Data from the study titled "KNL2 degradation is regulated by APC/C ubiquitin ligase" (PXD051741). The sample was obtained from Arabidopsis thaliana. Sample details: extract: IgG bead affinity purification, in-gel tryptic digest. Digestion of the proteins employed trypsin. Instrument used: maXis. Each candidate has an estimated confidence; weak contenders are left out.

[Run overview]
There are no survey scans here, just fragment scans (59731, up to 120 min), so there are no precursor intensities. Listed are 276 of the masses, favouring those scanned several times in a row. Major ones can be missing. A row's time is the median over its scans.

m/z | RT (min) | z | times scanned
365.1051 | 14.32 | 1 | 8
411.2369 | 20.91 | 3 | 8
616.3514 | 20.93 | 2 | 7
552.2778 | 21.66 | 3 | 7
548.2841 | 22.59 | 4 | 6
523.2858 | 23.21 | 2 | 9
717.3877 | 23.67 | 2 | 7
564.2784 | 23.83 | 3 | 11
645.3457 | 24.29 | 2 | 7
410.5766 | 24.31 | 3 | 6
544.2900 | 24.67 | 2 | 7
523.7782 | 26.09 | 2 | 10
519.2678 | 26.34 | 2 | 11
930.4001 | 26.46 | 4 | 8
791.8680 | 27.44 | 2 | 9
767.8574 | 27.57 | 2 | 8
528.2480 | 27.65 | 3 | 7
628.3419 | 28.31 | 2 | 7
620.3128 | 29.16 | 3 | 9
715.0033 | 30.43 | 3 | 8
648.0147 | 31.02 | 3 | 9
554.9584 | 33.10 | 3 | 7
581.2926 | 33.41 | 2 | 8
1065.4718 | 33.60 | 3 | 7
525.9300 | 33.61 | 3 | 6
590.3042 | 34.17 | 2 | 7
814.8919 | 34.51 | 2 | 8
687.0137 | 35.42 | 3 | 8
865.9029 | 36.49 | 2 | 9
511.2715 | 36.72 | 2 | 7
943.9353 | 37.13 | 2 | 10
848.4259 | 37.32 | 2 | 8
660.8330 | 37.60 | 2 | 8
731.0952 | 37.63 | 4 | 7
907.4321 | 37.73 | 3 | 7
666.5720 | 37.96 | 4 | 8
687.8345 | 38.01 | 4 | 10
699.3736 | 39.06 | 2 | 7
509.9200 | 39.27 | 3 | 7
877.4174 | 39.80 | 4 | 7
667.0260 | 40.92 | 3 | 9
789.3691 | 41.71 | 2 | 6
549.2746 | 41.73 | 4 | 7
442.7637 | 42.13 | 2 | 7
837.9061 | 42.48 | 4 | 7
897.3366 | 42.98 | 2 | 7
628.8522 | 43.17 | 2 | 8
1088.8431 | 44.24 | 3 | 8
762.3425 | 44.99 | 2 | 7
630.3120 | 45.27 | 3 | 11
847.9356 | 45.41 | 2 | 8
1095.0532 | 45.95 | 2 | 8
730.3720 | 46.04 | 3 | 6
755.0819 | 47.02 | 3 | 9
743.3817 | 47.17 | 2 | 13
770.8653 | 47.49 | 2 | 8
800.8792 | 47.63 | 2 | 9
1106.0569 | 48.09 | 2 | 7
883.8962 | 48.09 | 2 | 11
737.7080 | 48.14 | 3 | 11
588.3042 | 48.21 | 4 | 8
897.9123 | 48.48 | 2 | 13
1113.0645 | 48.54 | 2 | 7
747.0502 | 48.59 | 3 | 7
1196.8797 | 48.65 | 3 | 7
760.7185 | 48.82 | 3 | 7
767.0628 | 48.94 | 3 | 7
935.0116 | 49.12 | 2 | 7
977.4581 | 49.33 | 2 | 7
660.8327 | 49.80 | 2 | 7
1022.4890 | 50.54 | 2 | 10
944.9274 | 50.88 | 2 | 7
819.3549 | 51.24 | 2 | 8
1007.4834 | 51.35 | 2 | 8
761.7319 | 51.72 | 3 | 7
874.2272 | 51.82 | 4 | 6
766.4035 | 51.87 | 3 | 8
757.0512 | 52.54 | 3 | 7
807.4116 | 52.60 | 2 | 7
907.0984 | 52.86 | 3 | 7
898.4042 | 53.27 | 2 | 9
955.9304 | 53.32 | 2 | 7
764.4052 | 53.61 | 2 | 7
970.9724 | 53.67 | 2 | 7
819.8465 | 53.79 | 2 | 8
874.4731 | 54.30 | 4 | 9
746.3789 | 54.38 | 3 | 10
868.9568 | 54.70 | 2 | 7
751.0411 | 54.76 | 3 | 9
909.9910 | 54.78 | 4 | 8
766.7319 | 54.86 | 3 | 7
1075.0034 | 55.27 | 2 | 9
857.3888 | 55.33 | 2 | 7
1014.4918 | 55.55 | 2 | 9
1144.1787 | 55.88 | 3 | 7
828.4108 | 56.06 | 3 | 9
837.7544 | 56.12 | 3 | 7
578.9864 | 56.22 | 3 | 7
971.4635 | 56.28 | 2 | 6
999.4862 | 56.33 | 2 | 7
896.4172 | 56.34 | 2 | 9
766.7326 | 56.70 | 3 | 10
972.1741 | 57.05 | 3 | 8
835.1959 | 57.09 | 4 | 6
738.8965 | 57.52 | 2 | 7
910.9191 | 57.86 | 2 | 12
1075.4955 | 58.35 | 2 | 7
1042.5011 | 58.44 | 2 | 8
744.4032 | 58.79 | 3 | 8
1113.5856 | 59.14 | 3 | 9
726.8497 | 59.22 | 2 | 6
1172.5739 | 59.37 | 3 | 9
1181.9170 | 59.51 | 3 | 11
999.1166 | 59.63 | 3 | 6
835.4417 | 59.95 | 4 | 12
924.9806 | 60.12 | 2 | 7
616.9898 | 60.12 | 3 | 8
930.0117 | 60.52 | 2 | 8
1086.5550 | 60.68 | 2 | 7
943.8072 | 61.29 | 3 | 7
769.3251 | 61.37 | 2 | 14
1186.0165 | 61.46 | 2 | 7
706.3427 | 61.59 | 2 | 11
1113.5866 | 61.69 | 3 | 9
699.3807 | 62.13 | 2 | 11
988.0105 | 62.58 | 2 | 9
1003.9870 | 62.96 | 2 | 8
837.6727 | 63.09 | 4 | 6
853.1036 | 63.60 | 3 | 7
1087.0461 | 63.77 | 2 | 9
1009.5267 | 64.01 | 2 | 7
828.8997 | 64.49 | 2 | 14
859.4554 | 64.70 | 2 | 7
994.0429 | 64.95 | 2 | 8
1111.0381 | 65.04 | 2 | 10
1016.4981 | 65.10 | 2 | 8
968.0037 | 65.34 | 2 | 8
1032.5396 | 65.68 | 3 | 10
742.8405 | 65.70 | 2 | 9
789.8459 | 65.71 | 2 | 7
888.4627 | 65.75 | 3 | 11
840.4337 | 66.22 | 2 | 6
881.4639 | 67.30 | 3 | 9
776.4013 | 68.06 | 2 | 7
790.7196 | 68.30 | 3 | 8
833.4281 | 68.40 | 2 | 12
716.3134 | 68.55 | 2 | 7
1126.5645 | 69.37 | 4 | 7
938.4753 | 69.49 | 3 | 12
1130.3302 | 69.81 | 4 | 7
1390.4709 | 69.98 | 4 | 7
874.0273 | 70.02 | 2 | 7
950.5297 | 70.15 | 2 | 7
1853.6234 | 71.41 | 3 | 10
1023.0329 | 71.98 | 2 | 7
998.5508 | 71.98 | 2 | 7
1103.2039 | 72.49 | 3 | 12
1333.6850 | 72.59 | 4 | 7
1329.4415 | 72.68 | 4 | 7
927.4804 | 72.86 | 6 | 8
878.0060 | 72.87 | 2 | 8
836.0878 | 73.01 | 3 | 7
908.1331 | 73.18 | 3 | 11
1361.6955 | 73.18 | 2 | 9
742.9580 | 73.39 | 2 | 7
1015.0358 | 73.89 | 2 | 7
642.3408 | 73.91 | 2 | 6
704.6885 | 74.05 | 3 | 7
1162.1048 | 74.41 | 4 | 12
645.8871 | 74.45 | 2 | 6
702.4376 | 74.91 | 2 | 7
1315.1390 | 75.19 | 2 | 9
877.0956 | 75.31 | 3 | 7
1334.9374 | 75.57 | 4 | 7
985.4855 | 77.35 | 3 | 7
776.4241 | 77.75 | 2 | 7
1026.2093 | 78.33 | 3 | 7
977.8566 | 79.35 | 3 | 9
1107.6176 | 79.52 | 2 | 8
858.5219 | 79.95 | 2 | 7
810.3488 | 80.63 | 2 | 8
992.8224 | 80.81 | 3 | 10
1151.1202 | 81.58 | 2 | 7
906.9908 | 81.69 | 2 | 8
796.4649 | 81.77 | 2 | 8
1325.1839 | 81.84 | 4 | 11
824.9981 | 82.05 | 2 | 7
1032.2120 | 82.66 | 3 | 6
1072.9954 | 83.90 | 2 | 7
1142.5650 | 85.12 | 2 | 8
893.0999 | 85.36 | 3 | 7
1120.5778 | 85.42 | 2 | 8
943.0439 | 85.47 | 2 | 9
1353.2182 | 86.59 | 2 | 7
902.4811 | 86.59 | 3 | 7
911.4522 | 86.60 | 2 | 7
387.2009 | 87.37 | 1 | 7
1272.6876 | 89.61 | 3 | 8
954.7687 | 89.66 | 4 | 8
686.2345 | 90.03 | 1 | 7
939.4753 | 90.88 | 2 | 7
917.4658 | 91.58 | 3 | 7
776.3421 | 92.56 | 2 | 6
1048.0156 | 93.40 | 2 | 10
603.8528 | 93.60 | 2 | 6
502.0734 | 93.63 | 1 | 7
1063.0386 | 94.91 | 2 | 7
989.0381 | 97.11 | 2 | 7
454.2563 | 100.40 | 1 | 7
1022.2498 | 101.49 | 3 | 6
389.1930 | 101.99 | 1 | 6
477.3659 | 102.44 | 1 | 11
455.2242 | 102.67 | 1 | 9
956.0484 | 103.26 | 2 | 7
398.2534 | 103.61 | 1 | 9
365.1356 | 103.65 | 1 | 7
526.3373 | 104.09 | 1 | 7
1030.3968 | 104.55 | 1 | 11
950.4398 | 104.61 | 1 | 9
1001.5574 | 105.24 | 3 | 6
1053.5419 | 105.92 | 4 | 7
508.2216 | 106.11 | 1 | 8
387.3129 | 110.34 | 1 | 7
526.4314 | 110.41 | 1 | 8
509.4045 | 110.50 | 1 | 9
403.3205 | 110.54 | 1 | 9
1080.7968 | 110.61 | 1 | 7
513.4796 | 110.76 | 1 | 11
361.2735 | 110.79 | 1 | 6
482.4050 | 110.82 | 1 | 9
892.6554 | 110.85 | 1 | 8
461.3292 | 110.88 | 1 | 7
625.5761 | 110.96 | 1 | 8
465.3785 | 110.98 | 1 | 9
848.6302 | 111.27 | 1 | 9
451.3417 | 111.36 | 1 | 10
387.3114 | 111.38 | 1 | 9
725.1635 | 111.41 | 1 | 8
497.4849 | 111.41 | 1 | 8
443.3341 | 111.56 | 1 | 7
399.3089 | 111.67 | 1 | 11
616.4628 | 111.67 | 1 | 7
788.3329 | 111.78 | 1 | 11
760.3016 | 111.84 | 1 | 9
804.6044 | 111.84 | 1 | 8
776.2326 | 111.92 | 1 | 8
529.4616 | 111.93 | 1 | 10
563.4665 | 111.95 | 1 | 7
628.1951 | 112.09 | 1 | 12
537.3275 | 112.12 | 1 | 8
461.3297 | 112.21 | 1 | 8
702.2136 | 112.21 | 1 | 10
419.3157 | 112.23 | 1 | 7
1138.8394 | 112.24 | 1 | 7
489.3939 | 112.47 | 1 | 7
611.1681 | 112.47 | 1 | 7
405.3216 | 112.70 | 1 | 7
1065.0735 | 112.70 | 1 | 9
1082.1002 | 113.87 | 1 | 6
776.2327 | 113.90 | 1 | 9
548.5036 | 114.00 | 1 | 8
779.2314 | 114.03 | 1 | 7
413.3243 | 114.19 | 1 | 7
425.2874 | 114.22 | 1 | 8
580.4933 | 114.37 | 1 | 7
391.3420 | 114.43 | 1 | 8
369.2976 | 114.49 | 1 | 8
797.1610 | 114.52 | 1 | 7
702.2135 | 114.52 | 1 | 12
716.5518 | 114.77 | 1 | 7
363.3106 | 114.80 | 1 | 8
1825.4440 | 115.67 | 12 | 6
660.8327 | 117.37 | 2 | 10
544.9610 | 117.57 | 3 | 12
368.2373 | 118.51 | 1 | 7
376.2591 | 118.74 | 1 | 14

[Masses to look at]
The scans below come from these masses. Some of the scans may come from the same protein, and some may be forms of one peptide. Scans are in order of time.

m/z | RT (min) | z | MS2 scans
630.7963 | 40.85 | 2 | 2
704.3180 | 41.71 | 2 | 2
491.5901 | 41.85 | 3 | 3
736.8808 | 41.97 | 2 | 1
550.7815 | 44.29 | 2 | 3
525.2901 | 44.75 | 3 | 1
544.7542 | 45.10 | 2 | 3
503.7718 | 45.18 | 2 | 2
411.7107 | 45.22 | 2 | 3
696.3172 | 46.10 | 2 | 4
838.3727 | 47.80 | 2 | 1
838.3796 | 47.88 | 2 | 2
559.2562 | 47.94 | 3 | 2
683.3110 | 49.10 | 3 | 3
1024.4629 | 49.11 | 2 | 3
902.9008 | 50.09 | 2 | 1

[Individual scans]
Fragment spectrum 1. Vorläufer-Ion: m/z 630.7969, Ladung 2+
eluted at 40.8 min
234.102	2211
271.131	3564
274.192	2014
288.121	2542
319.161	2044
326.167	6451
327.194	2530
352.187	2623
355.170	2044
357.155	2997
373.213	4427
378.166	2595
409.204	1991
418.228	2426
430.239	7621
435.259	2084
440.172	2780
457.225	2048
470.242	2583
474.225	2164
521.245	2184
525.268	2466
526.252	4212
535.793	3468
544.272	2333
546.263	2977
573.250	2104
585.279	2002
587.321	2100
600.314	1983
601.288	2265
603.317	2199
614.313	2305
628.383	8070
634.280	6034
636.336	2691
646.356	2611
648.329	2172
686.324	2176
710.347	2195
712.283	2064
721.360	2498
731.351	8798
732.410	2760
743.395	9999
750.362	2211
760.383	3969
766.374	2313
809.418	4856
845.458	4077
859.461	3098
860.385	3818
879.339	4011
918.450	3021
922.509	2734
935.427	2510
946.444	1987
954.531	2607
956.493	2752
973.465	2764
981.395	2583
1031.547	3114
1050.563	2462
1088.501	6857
Proposed peptide: ATDIEWDPTGR
ID confidence: confident, 99%
Alternatives: nothing close
Explained peaks:
- 731.351: y6+
- 430.239: y4+
- 1088.501: y9+
- 860.385: y7+
- 973.465: y8+
- 288.121: b3+

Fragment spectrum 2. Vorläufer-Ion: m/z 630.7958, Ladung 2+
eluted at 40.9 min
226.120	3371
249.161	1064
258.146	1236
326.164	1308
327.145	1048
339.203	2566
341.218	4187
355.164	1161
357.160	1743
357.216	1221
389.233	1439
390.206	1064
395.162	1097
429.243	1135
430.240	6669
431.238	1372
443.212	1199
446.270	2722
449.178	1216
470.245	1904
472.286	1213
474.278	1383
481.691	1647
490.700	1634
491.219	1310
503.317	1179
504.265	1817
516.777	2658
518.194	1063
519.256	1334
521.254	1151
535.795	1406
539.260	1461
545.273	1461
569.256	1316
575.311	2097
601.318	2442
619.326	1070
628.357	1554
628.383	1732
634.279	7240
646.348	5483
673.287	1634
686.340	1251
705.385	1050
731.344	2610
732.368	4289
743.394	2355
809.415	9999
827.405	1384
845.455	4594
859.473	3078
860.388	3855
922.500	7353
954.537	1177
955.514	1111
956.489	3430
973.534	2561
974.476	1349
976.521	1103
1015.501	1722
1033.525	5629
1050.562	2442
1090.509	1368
The same precursor as scan 1 and at about the same time. Shared peaks include that scan's y4+, y6+ and y7+.
Proposed peptide: ATDIEWDPTGR
ID confidence: probable, 90%
Alternatives: nothing close
Explained peaks:
- 430.240: y4+
- 860.388: y7+
- 731.344: y6+
- 545.273: y5+

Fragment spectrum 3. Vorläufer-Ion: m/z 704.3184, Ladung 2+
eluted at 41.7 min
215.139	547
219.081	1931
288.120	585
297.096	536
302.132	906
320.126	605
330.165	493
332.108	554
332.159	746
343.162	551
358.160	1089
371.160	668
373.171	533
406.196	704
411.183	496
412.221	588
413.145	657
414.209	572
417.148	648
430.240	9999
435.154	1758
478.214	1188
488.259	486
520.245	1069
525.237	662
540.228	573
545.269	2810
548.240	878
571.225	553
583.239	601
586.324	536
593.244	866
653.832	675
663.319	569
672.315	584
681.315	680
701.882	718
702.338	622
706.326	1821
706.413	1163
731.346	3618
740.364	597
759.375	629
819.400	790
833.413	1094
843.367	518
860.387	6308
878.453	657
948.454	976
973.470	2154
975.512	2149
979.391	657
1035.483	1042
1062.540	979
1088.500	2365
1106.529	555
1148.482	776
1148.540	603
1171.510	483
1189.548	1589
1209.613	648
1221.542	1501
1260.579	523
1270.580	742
Compared with scan 1, the neutral mass is about 147.04 Da heavier. Recurring here: scan 1's y4+, y6+, y7+, y8+ and y9+. Moved by the same mass: scan 1's b3+ to 435.154 (b4+ here).
Proposed peptide: M(ox)ATDIEWDPTGR
ID confidence: probable, 90%
Alternatives: nothing close
Explained peaks:
- 430.240: y4+
- 860.387: y7+
- 731.346: y6+
- 545.269: y5+
- 1088.500: y9+
- 973.470: y8+
- 219.081: b2+
- 435.154: b4+
- 1189.548: y10+
- 358.160: internal-DIE
- 520.245: a5+
- 548.240: b5+
- 417.148: b4-H2O+
- 320.126: b3+
- 288.120: internal-ATD
- 672.315: p-CH4SO++
- 1260.579: y11+
- 843.367: y7-NH3+
- 330.165: internal-TDI
Likely co-fragmented peptide: VPFSPTDSSTVLR (2+, m/z 703.37): y8+ 878.453, y9+ 975.512, y10+ 1062.540, y11+ 1209.613

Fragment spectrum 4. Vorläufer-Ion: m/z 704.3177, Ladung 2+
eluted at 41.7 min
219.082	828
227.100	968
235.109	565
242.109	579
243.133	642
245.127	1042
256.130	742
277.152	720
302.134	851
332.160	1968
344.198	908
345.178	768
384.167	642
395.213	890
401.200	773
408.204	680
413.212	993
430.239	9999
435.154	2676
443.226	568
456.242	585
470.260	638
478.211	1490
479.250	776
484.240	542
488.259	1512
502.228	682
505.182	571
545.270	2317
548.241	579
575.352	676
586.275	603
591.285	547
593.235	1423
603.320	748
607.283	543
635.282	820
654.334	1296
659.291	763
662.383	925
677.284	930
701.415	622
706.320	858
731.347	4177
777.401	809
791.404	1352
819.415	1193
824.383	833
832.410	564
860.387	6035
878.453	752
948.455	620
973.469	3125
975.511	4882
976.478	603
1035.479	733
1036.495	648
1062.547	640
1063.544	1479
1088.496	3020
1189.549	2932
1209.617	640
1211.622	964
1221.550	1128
Same precursor as scan 3 and at about the same time. Shared peaks include scan 3's b5+, y4+, y5+, y6+, y7+, y8+, y9+ and y10+.
Proposed peptide: M(ox)ATDIEWDPTGR
ID confidence: probable, 90%
Alternatives: nothing close
Explained peaks:
- 430.239: y4+
- 860.387: y7+
- 731.347: y6+
- 973.469: y8+
- 1088.496: y9+
- 1189.549: y10+
- 435.154: b4+
- 545.270: y5+
- 413.212: y4-NH3+
- 677.284: b6+
- 219.082: b2+
- 256.130: b3-CH4SO+
- 243.133: internal-IE
- 586.275: y10-H2O++
- 548.241: b5+
- 484.240: b5-CH4SO+
Likely co-fragmented peptide: VPFSPTDSSTVLR (2+, m/z 703.37): b3+ 344.198, y5+ 575.352, y6+ 662.383, y8+ 878.453, y9+ 975.511, y10+ 1062.547, y11+ 1209.617

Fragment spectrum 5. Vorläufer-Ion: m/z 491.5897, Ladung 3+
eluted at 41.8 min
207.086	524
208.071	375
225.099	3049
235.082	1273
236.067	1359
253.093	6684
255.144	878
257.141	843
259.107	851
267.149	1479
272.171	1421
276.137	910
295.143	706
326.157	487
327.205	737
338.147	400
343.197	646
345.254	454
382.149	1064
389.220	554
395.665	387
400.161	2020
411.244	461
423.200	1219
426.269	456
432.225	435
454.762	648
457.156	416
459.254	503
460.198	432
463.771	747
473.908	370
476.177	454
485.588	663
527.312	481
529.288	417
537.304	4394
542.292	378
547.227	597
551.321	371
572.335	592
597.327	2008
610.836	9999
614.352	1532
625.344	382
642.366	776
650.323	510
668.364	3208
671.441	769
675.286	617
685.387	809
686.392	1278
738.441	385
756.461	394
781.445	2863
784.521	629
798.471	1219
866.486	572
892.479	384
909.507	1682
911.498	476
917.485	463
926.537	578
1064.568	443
Proposed peptide: DHFFQLAWRPR
ID confidence: confident, 99%
Alternatives: nothing close
Explained peaks:
- 610.836: y9++
- 253.093: b2+
- 537.304: y8++
- 668.364: y5-NH3+
- 225.099: a2+
- 781.445: y6-NH3+
- 400.161: b3+
- 597.327: y4-NH3+
- 909.507: y7-NH3+
- 614.352: y4+
- 267.149: internal-FF-CO
- 272.171: y2+
- 235.082: b2-H2O+
- 423.200: internal-FFQ
- 798.471: y6+
- 382.149: b3-H2O+
- 255.144: y2-NH3+
- 685.387: y5+
- 463.771: y7++
- 295.143: internal-FF
- 485.588: p-H2O+++
- 343.197: y5++
- 675.286: b5+
- 547.227: b4+
- 926.537: y7+
- 389.220: internal-FQL
- 527.312: internal-LAWR
- 411.244: y3-NH3+
- 338.147: b5++

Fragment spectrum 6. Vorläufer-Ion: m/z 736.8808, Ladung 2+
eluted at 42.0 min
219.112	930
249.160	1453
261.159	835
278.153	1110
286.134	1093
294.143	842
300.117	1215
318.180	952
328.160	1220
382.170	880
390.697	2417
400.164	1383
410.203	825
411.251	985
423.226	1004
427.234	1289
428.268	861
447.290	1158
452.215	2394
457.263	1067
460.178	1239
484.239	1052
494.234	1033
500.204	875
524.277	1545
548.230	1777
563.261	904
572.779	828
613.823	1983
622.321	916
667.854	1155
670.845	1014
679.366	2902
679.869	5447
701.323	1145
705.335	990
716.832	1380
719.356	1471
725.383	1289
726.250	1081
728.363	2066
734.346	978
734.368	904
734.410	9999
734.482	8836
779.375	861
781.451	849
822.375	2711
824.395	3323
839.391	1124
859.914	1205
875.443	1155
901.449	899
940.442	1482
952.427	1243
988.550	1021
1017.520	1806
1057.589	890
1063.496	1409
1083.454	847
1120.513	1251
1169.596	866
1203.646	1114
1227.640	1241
Proposed peptide: DHFFQLAWRPR
ID confidence: possible, 45%
Alternatives: nothing close
Explained peaks:
- 679.366: y10++
- 728.363: p-NH3++
- 400.164: b3+
- 1203.646: y9-NH3+
- 670.845: y10-NH3++
- 411.251: y3-NH3+
- 428.268: y3+
- 781.451: y6-NH3+

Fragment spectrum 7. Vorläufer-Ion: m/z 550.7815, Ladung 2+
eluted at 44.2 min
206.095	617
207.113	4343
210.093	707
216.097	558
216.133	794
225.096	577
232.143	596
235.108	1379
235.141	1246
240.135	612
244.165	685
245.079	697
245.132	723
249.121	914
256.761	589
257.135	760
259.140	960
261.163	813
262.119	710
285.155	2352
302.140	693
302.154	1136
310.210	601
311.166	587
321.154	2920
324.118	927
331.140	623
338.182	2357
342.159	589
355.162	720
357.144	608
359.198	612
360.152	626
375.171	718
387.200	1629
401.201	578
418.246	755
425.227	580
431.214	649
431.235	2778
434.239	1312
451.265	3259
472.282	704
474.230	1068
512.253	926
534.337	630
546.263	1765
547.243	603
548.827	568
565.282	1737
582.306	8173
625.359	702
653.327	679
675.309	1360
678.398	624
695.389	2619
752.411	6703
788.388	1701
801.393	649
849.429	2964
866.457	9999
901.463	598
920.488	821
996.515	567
Proposed peptide: SFNGIMLYR
ID confidence: confident, 99%
Alternatives: nothing close
Explained peaks:
- 866.457: y7+
- 582.306: y4+
- 752.411: y6+
- 207.113: a2+
- 451.265: y3+
- 849.429: y7-NH3+
- 321.154: a3+
- 695.389: y5+
- 338.182: y2+
- 285.155: internal-NGI
- 565.282: y4-NH3+
- 235.108: b2+
- 434.239: y3-NH3+
- 302.154: internal-GIM
- 245.132: internal-IM
- 262.119: internal-FN
- 331.140: b3-H2O+

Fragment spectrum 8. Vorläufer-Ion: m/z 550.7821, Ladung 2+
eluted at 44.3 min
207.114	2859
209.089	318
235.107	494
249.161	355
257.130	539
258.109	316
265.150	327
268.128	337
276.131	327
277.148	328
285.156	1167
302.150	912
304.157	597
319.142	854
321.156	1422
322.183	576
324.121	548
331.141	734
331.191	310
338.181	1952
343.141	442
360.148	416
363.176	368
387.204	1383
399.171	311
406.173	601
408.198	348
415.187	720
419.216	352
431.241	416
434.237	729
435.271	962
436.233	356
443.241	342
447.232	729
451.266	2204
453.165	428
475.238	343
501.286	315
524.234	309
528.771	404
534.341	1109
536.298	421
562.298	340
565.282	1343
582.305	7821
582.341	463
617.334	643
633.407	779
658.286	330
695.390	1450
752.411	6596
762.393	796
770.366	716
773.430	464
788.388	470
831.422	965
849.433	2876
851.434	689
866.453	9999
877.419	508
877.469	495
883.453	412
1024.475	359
Same precursor as scan 7 and at about the same time. Recurring here: that scan's b2+, y2+, y3+, y4+, y5+, y6+ and y7+.
Proposed peptide: SFNGIMLYR
ID confidence: confident, 99%
Alternatives: nothing close
Explained peaks:
- 866.453: y7+
- 582.305: y4+
- 752.411: y6+
- 849.433: y7-NH3+
- 207.114: a2+
- 451.266: y3+
- 338.181: y2+
- 695.390: y5+
- 321.156: a3+
- 565.282: y4-NH3+
- 285.156: internal-NGI
- 302.150: internal-GIM
- 319.142: internal-FNG
- 331.141: b3-H2O+
- 434.237: y3-NH3+
- 406.173: b4+
- 235.107: b2+

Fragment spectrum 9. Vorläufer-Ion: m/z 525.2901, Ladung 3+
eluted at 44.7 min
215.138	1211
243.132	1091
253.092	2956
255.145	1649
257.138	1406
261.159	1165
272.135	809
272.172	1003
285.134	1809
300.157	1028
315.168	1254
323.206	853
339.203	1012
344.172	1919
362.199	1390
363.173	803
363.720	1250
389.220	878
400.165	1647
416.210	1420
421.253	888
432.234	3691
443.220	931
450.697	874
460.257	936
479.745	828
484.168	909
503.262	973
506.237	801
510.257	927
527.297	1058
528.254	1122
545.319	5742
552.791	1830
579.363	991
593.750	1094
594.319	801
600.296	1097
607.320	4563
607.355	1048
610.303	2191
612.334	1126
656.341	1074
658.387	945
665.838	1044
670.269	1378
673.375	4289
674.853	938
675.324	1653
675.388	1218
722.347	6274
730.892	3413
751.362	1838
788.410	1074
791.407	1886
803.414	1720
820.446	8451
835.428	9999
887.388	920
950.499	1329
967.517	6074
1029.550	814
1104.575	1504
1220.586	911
Proposed peptide: ILKDHFFQLAWR
ID confidence: probable, 90%
Alternatives: nothing close
Explained peaks:
- 820.446: y6+
- 967.517: y7+
- 545.319: y4+
- 673.375: y5+
- 432.234: y3+
- 730.892: y11++
- 610.303: y9++
- 344.172: y2-NH3+
- 552.791: y8++
- 803.414: y6-NH3+
- 1104.575: y8+
- 528.254: internal-KDHF
- 607.355: b5+
- 665.838: y10-NH3++
- 579.363: a5+
- 460.257: internal-FQLA
- 389.220: internal-FQL
- 1029.550: b8+

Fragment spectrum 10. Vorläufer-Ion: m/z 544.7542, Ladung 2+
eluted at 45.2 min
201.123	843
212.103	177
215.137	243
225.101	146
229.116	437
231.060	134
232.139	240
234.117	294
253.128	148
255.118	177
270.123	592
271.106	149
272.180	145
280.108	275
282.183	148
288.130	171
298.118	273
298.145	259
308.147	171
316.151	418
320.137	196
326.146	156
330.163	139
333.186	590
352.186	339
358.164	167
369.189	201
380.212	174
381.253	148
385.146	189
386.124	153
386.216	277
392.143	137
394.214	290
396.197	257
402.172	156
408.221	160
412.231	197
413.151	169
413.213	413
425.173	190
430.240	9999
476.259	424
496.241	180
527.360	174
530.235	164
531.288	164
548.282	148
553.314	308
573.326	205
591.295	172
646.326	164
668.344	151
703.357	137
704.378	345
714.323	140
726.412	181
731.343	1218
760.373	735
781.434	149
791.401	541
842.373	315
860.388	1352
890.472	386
Relative to scan 2, the neutral mass is about 172.08 Da lighter. The peaks in common include that scan's y4+, y6+ and y7+.
Proposed peptide: DIEWDPTGR
ID confidence: confident, 99%
Alternatives: nothing close
Explained peaks:
- 430.240: y4+
- 860.388: y7+
- 731.343: y6+
- 201.123: a2+
- 333.186: y3+
- 229.116: b2+
- 413.213: y4-NH3+
- 842.373: y7-H2O+
- 232.139: y2+
- 412.231: y4-H2O+
- 358.164: b3+
- 714.323: y6-NH3+
- 330.163: a3+

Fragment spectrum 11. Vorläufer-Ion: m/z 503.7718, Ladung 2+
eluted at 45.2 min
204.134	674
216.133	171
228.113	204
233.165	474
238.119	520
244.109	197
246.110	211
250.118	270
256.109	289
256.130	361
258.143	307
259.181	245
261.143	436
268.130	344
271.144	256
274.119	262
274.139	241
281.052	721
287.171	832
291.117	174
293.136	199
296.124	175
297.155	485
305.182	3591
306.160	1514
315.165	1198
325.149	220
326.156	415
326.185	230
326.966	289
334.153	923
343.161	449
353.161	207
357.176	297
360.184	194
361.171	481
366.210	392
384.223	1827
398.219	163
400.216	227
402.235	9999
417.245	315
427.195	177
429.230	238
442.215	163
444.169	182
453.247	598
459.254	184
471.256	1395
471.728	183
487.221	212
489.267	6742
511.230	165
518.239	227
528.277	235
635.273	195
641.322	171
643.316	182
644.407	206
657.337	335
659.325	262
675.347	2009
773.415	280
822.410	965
Proposed peptide: ALFWSPTGK
ID confidence: confident, 99%
Alternatives: nothing close
Explained peaks:
- 402.235: y4+
- 489.267: y5+
- 305.182: y3+
- 675.347: y6+
- 384.223: y4-H2O+
- 306.160: internal-FW-CO
- 471.256: y5-H2O+
- 822.410: y7+
- 334.153: internal-FW
- 287.171: y3-H2O+
- 204.134: y2+
- 238.119: internal-PTG-H2O
- 343.161: internal-SPTG
- 256.130: internal-PTG
- 657.337: y6-H2O+
- 256.109: internal-WS-H2O
- 274.119: internal-WS
- 518.239: internal-FWSP

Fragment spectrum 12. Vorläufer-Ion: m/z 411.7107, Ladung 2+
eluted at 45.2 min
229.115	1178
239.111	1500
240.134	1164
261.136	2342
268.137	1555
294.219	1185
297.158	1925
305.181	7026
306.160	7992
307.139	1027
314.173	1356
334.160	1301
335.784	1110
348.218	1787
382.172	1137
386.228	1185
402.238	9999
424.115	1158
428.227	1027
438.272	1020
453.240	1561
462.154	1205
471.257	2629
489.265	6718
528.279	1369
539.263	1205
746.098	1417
Against scan 11, this peptide measures about 184.12 Da lighter. The peaks in common include that scan's y3+, y4+ and y5+.
Proposed peptide: FWSPTGK
ID confidence: probable, 85%
Alternatives: nothing close
Explained peaks:
- 402.238: y4+
- 306.160: a2+
- 305.181: y3+
- 489.265: y5+
- 471.257: y5-H2O+
- 334.160: b2+

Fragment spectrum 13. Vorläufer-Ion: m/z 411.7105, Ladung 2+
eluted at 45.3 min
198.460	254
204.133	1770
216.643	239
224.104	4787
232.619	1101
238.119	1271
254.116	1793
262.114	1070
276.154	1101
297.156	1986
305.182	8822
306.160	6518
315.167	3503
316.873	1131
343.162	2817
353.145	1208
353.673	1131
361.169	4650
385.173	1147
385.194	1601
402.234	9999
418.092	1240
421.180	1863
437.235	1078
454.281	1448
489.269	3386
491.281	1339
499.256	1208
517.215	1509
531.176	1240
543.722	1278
The same precursor as scan 12 and at about the same time. Shared peaks include that scan's y3+, y4+ and y5+.
Proposed peptide: FWSPTGK
ID confidence: probable, 85%
Alternatives: nothing close
Explained peaks:
- 402.234: y4+
- 305.182: y3+
- 306.160: a2+
- 489.269: y5+
- 343.162: internal-SPTG
- 421.180: b3+
- 204.133: y2+

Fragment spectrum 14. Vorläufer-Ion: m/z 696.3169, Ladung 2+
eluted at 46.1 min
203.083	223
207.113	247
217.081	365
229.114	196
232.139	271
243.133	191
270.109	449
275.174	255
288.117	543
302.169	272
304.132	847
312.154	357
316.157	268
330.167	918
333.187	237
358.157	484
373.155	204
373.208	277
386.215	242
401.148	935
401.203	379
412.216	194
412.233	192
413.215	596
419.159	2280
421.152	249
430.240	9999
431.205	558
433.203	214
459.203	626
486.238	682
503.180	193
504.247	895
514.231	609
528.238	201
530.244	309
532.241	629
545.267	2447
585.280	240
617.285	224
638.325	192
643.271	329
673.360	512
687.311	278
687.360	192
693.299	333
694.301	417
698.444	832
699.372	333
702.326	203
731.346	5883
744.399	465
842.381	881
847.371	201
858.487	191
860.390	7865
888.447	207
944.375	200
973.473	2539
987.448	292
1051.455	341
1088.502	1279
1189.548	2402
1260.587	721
Compared with scan 4, the neutral mass is about 16.00 Da lighter. Shared peaks include scan 4's y4+, y5+, y6+, y7+, y8+, y9+ and y10+. Shifted by that mass: that scan's b2+ to 203.083, b4+ to 419.159, b5+ to 532.241.
Proposed peptide: MATDIEWDPTGR
ID confidence: confident, 99%
Alternatives: nothing close
Explained peaks:
- 430.240: y4+
- 860.390: y7+
- 731.346: y6+
- 973.473: y8+
- 545.267: y5+
- 1189.548: y10+
- 419.159: b4+
- 1088.502: y9+
- 401.148: b4-H2O+
- 330.167: internal-TDI
- 504.247: a5+
- 842.381: y7-H2O+
- 304.132: b3+
- 1260.587: y11+
- 532.241: b5+
- 514.231: b5-H2O+
- 413.215: y4-NH3+
- 288.117: internal-ATD
- 358.157: internal-DIE
- 270.109: internal-ATD-H2O
- 401.203: internal-ATDI
- 217.081: internal-TD
- 312.154: internal-TDI-H2O
- 643.271: b6-H2O+
- 687.311: p-H2O++
- 232.139: y2+
- 333.187: y3+
- 203.083: b2+
- 847.371: b7+
- 528.238: y5-NH3+
- 944.375: b8-H2O+
- 412.233: y4-H2O+
- 243.133: internal-IE

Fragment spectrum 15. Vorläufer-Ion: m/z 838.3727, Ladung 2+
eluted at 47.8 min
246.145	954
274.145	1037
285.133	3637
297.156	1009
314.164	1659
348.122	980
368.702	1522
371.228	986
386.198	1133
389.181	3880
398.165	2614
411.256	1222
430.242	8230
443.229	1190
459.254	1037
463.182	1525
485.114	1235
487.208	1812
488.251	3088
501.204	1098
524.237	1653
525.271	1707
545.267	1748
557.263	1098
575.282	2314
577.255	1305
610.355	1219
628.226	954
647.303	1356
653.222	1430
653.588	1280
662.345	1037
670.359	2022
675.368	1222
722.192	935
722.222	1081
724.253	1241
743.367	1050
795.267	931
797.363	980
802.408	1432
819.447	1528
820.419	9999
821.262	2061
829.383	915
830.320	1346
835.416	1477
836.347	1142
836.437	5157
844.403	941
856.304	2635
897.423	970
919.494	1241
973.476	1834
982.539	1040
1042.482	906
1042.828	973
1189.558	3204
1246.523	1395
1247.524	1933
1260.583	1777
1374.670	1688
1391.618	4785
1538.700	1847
Against scan 14, the neutral mass is about 284.11 Da heavier. Shared peaks include that scan's y4+, y5+, y8+, y10+ and y11+.
Proposed peptide: HFMATDIEWDPTGR
ID confidence: probable, 90%
Alternatives: nothing close
Explained peaks:
- 430.242: y4+
- 1391.618: y12+
- 285.133: b2+
- 1189.558: y10+
- 398.165: b3-H2O+
- 1247.524: b10+ isotope
- 1538.700: y13+
- 973.476: y8+
- 487.208: b4+
- 1260.583: y11+
- 545.267: y5+
- 1246.523: b10+
- 829.383: p-H2O++

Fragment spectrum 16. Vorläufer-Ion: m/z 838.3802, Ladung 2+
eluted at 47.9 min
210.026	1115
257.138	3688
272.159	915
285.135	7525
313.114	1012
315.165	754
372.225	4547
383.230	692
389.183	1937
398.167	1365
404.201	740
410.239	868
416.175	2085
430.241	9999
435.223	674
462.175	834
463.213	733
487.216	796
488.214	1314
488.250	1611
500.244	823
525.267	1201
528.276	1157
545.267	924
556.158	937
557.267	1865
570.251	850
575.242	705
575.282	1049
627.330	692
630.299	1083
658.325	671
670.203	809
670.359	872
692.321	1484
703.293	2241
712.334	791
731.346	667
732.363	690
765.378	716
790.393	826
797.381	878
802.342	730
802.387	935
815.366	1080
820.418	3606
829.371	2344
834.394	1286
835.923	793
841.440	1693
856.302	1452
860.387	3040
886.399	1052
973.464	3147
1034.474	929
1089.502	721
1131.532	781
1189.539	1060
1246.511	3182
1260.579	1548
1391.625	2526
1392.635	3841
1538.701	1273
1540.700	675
Same precursor as scan 15 and at about the same time. Shared peaks include that scan's b10+, y4+, y5+, y8+, y10+, y11+, y12+ and y13+.
Proposed peptide: HFMATDIEWDPTGR
ID confidence: confident, 99%
Alternatives: nothing close
Explained peaks:
- 430.241: y4+
- 285.135: b2+
- 1392.635: y12+ isotope
- 257.138: a2+
- 1246.511: b10+
- 973.464: y8+
- 860.387: y7+
- 1391.625: y12+
- 829.371: p-H2O++
- 703.293: b6+
- 416.175: b3+
- 1260.579: y11+
- 398.167: b3-H2O+
- 1538.701: y13+
- 1189.539: y10+
- 545.267: y5+
- 570.251: b5-H2O+
- 487.216: b4+
- 731.346: y6+

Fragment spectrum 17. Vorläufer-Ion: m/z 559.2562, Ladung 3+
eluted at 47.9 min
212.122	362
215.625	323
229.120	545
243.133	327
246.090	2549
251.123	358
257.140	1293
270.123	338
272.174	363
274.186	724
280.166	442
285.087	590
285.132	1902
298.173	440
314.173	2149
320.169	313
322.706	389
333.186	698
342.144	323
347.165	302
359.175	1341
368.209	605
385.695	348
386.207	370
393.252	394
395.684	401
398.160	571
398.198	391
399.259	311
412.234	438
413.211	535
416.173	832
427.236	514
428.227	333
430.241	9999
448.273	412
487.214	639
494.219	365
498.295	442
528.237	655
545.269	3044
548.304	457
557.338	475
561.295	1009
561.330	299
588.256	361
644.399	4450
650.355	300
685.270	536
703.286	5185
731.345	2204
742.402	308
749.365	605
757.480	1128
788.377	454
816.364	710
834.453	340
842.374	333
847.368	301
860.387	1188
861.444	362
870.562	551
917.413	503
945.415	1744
The same neutral mass as scan 16, in a different charge state and at about the same time. Shared peaks include that scan's b2+, b3+, b4+, b6+, y4+, y5+, y6+ and y7+.
Proposed peptide: HFMATDIEWDPTGR
ID confidence: confident, 99%
Alternatives: nothing close
Explained peaks:
- 430.241: y4+
- 703.286: b6+
- 545.269: y5+
- 731.345: y6+
- 285.132: b2+
- 945.415: b8+
- 257.140: a2+
- 860.387: y7+
- 416.173: b3+
- 816.364: b7+
- 333.186: y3+
- 528.237: y5-NH3+
- 487.214: b4+
- 398.160: b3-H2O+
- 229.120: internal-DI
- 685.270: b6-H2O+
- 413.211: y4-NH3+
- 917.413: a8+
- 788.377: a7+
- 412.234: y4-H2O+
- 588.256: b5+
- 842.374: y7-H2O+
- 243.133: internal-IE
- 215.625: y4++

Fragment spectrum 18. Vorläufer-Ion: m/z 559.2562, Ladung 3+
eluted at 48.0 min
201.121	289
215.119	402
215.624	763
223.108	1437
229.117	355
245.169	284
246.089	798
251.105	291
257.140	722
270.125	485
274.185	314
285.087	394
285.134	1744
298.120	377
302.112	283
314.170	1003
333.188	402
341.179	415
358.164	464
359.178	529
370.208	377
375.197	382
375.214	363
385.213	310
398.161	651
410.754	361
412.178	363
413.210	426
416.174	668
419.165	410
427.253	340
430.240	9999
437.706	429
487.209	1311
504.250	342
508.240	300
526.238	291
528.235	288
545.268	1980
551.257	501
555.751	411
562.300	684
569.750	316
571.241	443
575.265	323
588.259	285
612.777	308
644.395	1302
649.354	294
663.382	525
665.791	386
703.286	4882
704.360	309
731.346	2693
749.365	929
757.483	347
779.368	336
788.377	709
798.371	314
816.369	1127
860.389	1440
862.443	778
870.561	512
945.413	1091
The same precursor as scan 17 and at about the same time. Recurring here: that scan's b7+, b8+, y3+, y4+, y4++, y5+, y6+ and y7+.
Proposed peptide: HFMATDIEWDPTGR
ID confidence: confident, 99%
Alternatives: nothing close
Explained peaks:
- 430.240: y4+
- 703.286: b6+
- 731.346: y6+
- 545.268: y5+
- 285.134: b2+
- 860.389: y7+
- 487.209: b4+
- 816.369: b7+
- 945.413: b8+
- 215.624: y4++
- 257.140: a2+
- 788.377: a7+
- 416.174: b3+
- 398.161: b3-H2O+
- 413.210: y4-NH3+
- 333.188: y3+
- 229.117: internal-DI
- 201.121: internal-DI-CO
- 528.235: y5-NH3+
- 588.259: b5+
- 302.112: internal-WD

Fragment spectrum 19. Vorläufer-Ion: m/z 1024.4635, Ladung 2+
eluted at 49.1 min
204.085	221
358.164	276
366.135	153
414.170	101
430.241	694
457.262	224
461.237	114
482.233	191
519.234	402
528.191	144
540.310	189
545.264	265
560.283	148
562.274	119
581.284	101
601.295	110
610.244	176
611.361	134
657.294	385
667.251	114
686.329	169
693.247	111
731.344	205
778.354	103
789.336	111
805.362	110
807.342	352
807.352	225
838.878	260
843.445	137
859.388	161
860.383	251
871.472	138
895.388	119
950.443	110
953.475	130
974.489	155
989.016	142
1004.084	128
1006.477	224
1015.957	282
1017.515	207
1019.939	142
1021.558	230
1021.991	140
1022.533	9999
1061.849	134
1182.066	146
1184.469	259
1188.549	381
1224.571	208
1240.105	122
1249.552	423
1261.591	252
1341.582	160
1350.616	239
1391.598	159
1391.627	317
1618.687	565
Against scan 17, this peptide measures about 372.17 Da heavier. Shared peaks include that scan's y4+, y5+, y6+ and y7+. Moved by the same mass: scan 17's b2+ to 657.294 (b6+ here), b4+ to 859.388 (b8+ here), b7+ to 1188.549 (b11+ here).
Proposed peptide: ATAEHFMATDIEWDPTGR
ID confidence: likely, 75%
Alternatives: nothing close
Explained peaks:
- 430.241: y4+
- 1618.687: b14+
- 657.294: b6+
- 1188.549: b11+
- 1391.627: y12+
- 1015.957: p-NH3++
- 545.264: y5+
- 860.383: y7+
- 731.344: y6+
- 859.388: b8+

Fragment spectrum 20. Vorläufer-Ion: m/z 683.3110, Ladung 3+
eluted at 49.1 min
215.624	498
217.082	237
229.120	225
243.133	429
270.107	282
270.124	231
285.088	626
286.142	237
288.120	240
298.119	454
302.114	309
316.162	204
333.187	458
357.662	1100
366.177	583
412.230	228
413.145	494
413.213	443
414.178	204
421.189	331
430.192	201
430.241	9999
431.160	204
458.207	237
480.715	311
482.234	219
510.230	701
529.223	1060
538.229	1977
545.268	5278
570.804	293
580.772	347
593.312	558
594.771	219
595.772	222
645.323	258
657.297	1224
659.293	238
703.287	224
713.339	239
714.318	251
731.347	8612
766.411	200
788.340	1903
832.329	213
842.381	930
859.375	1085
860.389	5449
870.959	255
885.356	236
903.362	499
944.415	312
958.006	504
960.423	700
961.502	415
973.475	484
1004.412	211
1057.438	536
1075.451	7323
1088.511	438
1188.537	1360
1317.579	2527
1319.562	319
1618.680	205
Relative to scan 17, the neutral mass is about 372.16 Da heavier. Shared peaks include that scan's y3+, y4+, y4++, y5+, y6+ and y7+. Moved by the same mass: scan 17's b2+ to 657.297 (b6+ here), b3+ to 788.340 (b7+ here), b4+ to 859.375 (b8+ here), b5+ to 960.423 (b9+ here), b6+ to 1075.451 (b10+ here).
Proposed peptide: ATAEHFMATDIEWDPTGR
ID confidence: confident, 99%
Alternatives: nothing close
Explained peaks:
- 430.241: y4+
- 731.347: y6+
- 1075.451: b10+
- 860.389: y7+
- 545.268: y5+
- 1317.579: b12+
- 538.229: b10++
- 788.340: b7+
- 1188.537: b11+
- 657.297: b6+
- 357.662: y6-NH3++
- 859.375: b8+
- 529.223: b10-H2O++
- 842.381: y7-H2O+
- 510.230: b5+
- 960.423: b9+
- 366.177: y6++
- 1057.438: b10-H2O+
- 215.624: y4++
- 413.145: internal-EWD-H2O
- 973.475: y8+
- 333.187: y3+
- 413.213: y4-NH3+
- 243.133: internal-IE
- 421.189: b8-H2O++
- 480.715: b9++
- 302.114: internal-WD
- 270.107: internal-ATD-H2O
- 714.318: y6-NH3+
- 288.120: internal-ATD
- 713.339: y6-H2O+
- 659.293: b12++
- 217.082: internal-TD
- 412.230: y4-H2O+
- 229.120: internal-DI
- 482.234: a5+
- 594.771: b11++
- 1618.680: b14+
- 316.162: y3-NH3+
- 431.160: internal-EWD
- 414.178: internal-EHF
- 430.192: b8++

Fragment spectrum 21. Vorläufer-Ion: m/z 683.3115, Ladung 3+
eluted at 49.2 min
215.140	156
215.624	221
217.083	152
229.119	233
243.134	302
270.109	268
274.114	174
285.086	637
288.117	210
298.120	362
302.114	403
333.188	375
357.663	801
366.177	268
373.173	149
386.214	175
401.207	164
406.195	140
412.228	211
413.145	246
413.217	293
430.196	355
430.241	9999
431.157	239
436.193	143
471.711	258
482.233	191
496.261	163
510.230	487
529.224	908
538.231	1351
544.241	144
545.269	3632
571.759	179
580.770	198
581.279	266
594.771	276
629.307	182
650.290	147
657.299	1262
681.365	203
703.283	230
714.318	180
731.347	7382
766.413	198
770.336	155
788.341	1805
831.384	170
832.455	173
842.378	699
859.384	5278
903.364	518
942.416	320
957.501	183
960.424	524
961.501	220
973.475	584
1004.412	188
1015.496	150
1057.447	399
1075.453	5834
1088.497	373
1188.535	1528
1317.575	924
The same precursor as scan 20 and at about the same time. The peaks in common include that scan's b12+, y3+, y4+, y4++, y5+, y6+, y6++ and y8+.
Proposed peptide: ATAEHFMATDIEWDPTGR
ID confidence: confident, 99%
Alternatives: nothing close
Explained peaks:
- 430.241: y4+
- 731.347: y6+
- 1075.453: b10+
- 859.384: b8+
- 545.269: y5+
- 788.341: b7+
- 1188.535: b11+
- 538.231: b10++
- 657.299: b6+
- 1317.575: b12+
- 529.224: b10-H2O++
- 357.663: y6-NH3++
- 842.378: y7-H2O+
- 973.475: y8+
- 960.424: b9+
- 510.230: b5+
- 302.114: internal-WD
- 1057.447: b10-H2O+
- 333.188: y3+
- 1088.497: y9+
- 430.196: b8++
- 942.416: b9-H2O+
- 243.134: internal-IE
- 413.217: y4-NH3+
- 594.771: b11++
- 270.109: internal-ATD-H2O
- 366.177: y6++
- 471.711: b9-H2O++
- 413.145: internal-EWD-H2O
- 431.157: internal-EWD
- 229.119: internal-DI
- 215.624: y4++
- 412.228: y4-H2O+
- 288.117: internal-ATD
- 482.233: a5+
- 629.307: a6+
- 714.318: y6-NH3+
- 831.384: a8+
- 215.140: internal-IE-CO
- 770.336: b7-H2O+
- 217.083: internal-TD
- 373.173: b4+
- 650.290: b12-H2O++
- 544.241: internal-DIEW

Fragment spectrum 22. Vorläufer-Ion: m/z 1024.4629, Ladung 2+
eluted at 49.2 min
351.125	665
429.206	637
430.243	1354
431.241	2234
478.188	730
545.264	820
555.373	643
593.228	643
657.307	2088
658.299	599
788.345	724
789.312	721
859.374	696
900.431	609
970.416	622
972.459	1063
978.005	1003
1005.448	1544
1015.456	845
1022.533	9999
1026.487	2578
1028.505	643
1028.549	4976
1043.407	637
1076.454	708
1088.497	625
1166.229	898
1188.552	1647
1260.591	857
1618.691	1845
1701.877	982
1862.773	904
Same neutral mass as scan 20, at another charge and at about the same time. Recurring here: scan 20's b6+, b7+, b8+, b11+, b14+, y4+ and y5+.
Proposed peptide: ATAEHFMATDIEWDPTGR
ID confidence: probable, 90%
Alternatives: nothing close
Explained peaks:
- 657.307: b6+
- 1618.691: b14+
- 1188.552: b11+
- 430.243: y4+
- 1260.591: y11+
- 1015.456: p-H2O++
- 545.264: y5+
- 788.345: b7+
- 859.374: b8+
- 1088.497: y9+

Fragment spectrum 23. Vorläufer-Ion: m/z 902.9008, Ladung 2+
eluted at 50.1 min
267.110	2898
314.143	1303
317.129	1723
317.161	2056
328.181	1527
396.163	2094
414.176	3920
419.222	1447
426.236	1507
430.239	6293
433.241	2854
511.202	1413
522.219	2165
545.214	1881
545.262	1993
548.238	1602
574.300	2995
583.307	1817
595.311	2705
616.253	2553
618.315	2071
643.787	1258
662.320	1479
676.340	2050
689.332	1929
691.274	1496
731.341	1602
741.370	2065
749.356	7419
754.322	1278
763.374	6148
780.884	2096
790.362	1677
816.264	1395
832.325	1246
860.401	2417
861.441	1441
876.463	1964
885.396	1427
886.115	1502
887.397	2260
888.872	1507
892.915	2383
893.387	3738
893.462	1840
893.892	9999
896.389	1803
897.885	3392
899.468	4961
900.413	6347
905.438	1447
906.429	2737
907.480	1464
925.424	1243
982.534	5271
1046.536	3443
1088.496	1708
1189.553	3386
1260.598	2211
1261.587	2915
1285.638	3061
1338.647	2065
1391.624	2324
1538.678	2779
Compared with scan 17, this peptide measures about 129.04 Da heavier. Recurring here: scan 17's y4+, y5+, y6+ and y7+. Moved by the same mass: that scan's b2+ to 414.176 (b3+ here), b3+ to 545.214 (b4+ here), b4+ to 616.253 (b5+ here), b6+ to 832.325 (b7+ here).
Proposed peptide: EHFMATDIEWDPTGR
ID confidence: confident, 99%
Alternatives: nothing close
Explained peaks:
- 893.892: p-H2O++
- 430.239: y4+
- 414.176: b3+
- 1189.553: y10+
- 267.110: b2+
- 1538.678: y13+
- 616.253: b5+
- 860.401: y7+
- 1391.624: y12+
- 1260.598: y11+
- 396.163: b3-H2O+
- 545.262: y5+
- 545.214: b4+
- 1088.496: y9+
- 731.341: y6+
- 832.325: b7+

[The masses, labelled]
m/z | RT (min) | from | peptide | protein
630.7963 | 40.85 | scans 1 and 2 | ATDIEWDPTGR | TIF3B1
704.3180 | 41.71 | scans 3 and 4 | M(ox)ATDIEWDPTGR | TIF3B1
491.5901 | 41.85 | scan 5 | DHFFQLAWRPR | TIF3B1
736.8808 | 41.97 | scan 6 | DHFFQLAWRPR (only a guess) | TIF3B1, if the peptide is right
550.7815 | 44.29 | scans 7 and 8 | SFNGIMLYR | TIF3B1
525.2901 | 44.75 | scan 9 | ILKDHFFQLAWR | TIF3B1
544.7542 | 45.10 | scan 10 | DIEWDPTGR | TIF3B1
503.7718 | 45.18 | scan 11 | ALFWSPTGK | TIF3B1
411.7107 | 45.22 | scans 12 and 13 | FWSPTGK | TIF3B1
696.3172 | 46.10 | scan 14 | MATDIEWDPTGR | TIF3B1
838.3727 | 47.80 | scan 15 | HFMATDIEWDPTGR | TIF3B1
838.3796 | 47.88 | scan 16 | HFMATDIEWDPTGR | TIF3B1
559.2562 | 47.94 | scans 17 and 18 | HFMATDIEWDPTGR | TIF3B1
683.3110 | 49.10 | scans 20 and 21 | ATAEHFMATDIEWDPTGR | TIF3B1
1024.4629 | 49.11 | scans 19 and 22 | ATAEHFMATDIEWDPTGR | TIF3B1
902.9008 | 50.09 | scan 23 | EHFMATDIEWDPTGR | TIF3B1

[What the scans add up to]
- Scans 1, 2, 3, 4, 5, 7, 8, 9, 10, 11, 12, 13, 14, 15, 16, 17, 18, 20, 21, 22 and 23: 11 peptides of Eukaryotic translation initiation factor 3 subunit B (TIF3B1, Q9C5Z1). These scans cover residues 514-522, 548-565 and 585-607 of its 712 residues. Scans 6 and 19 may belong here too.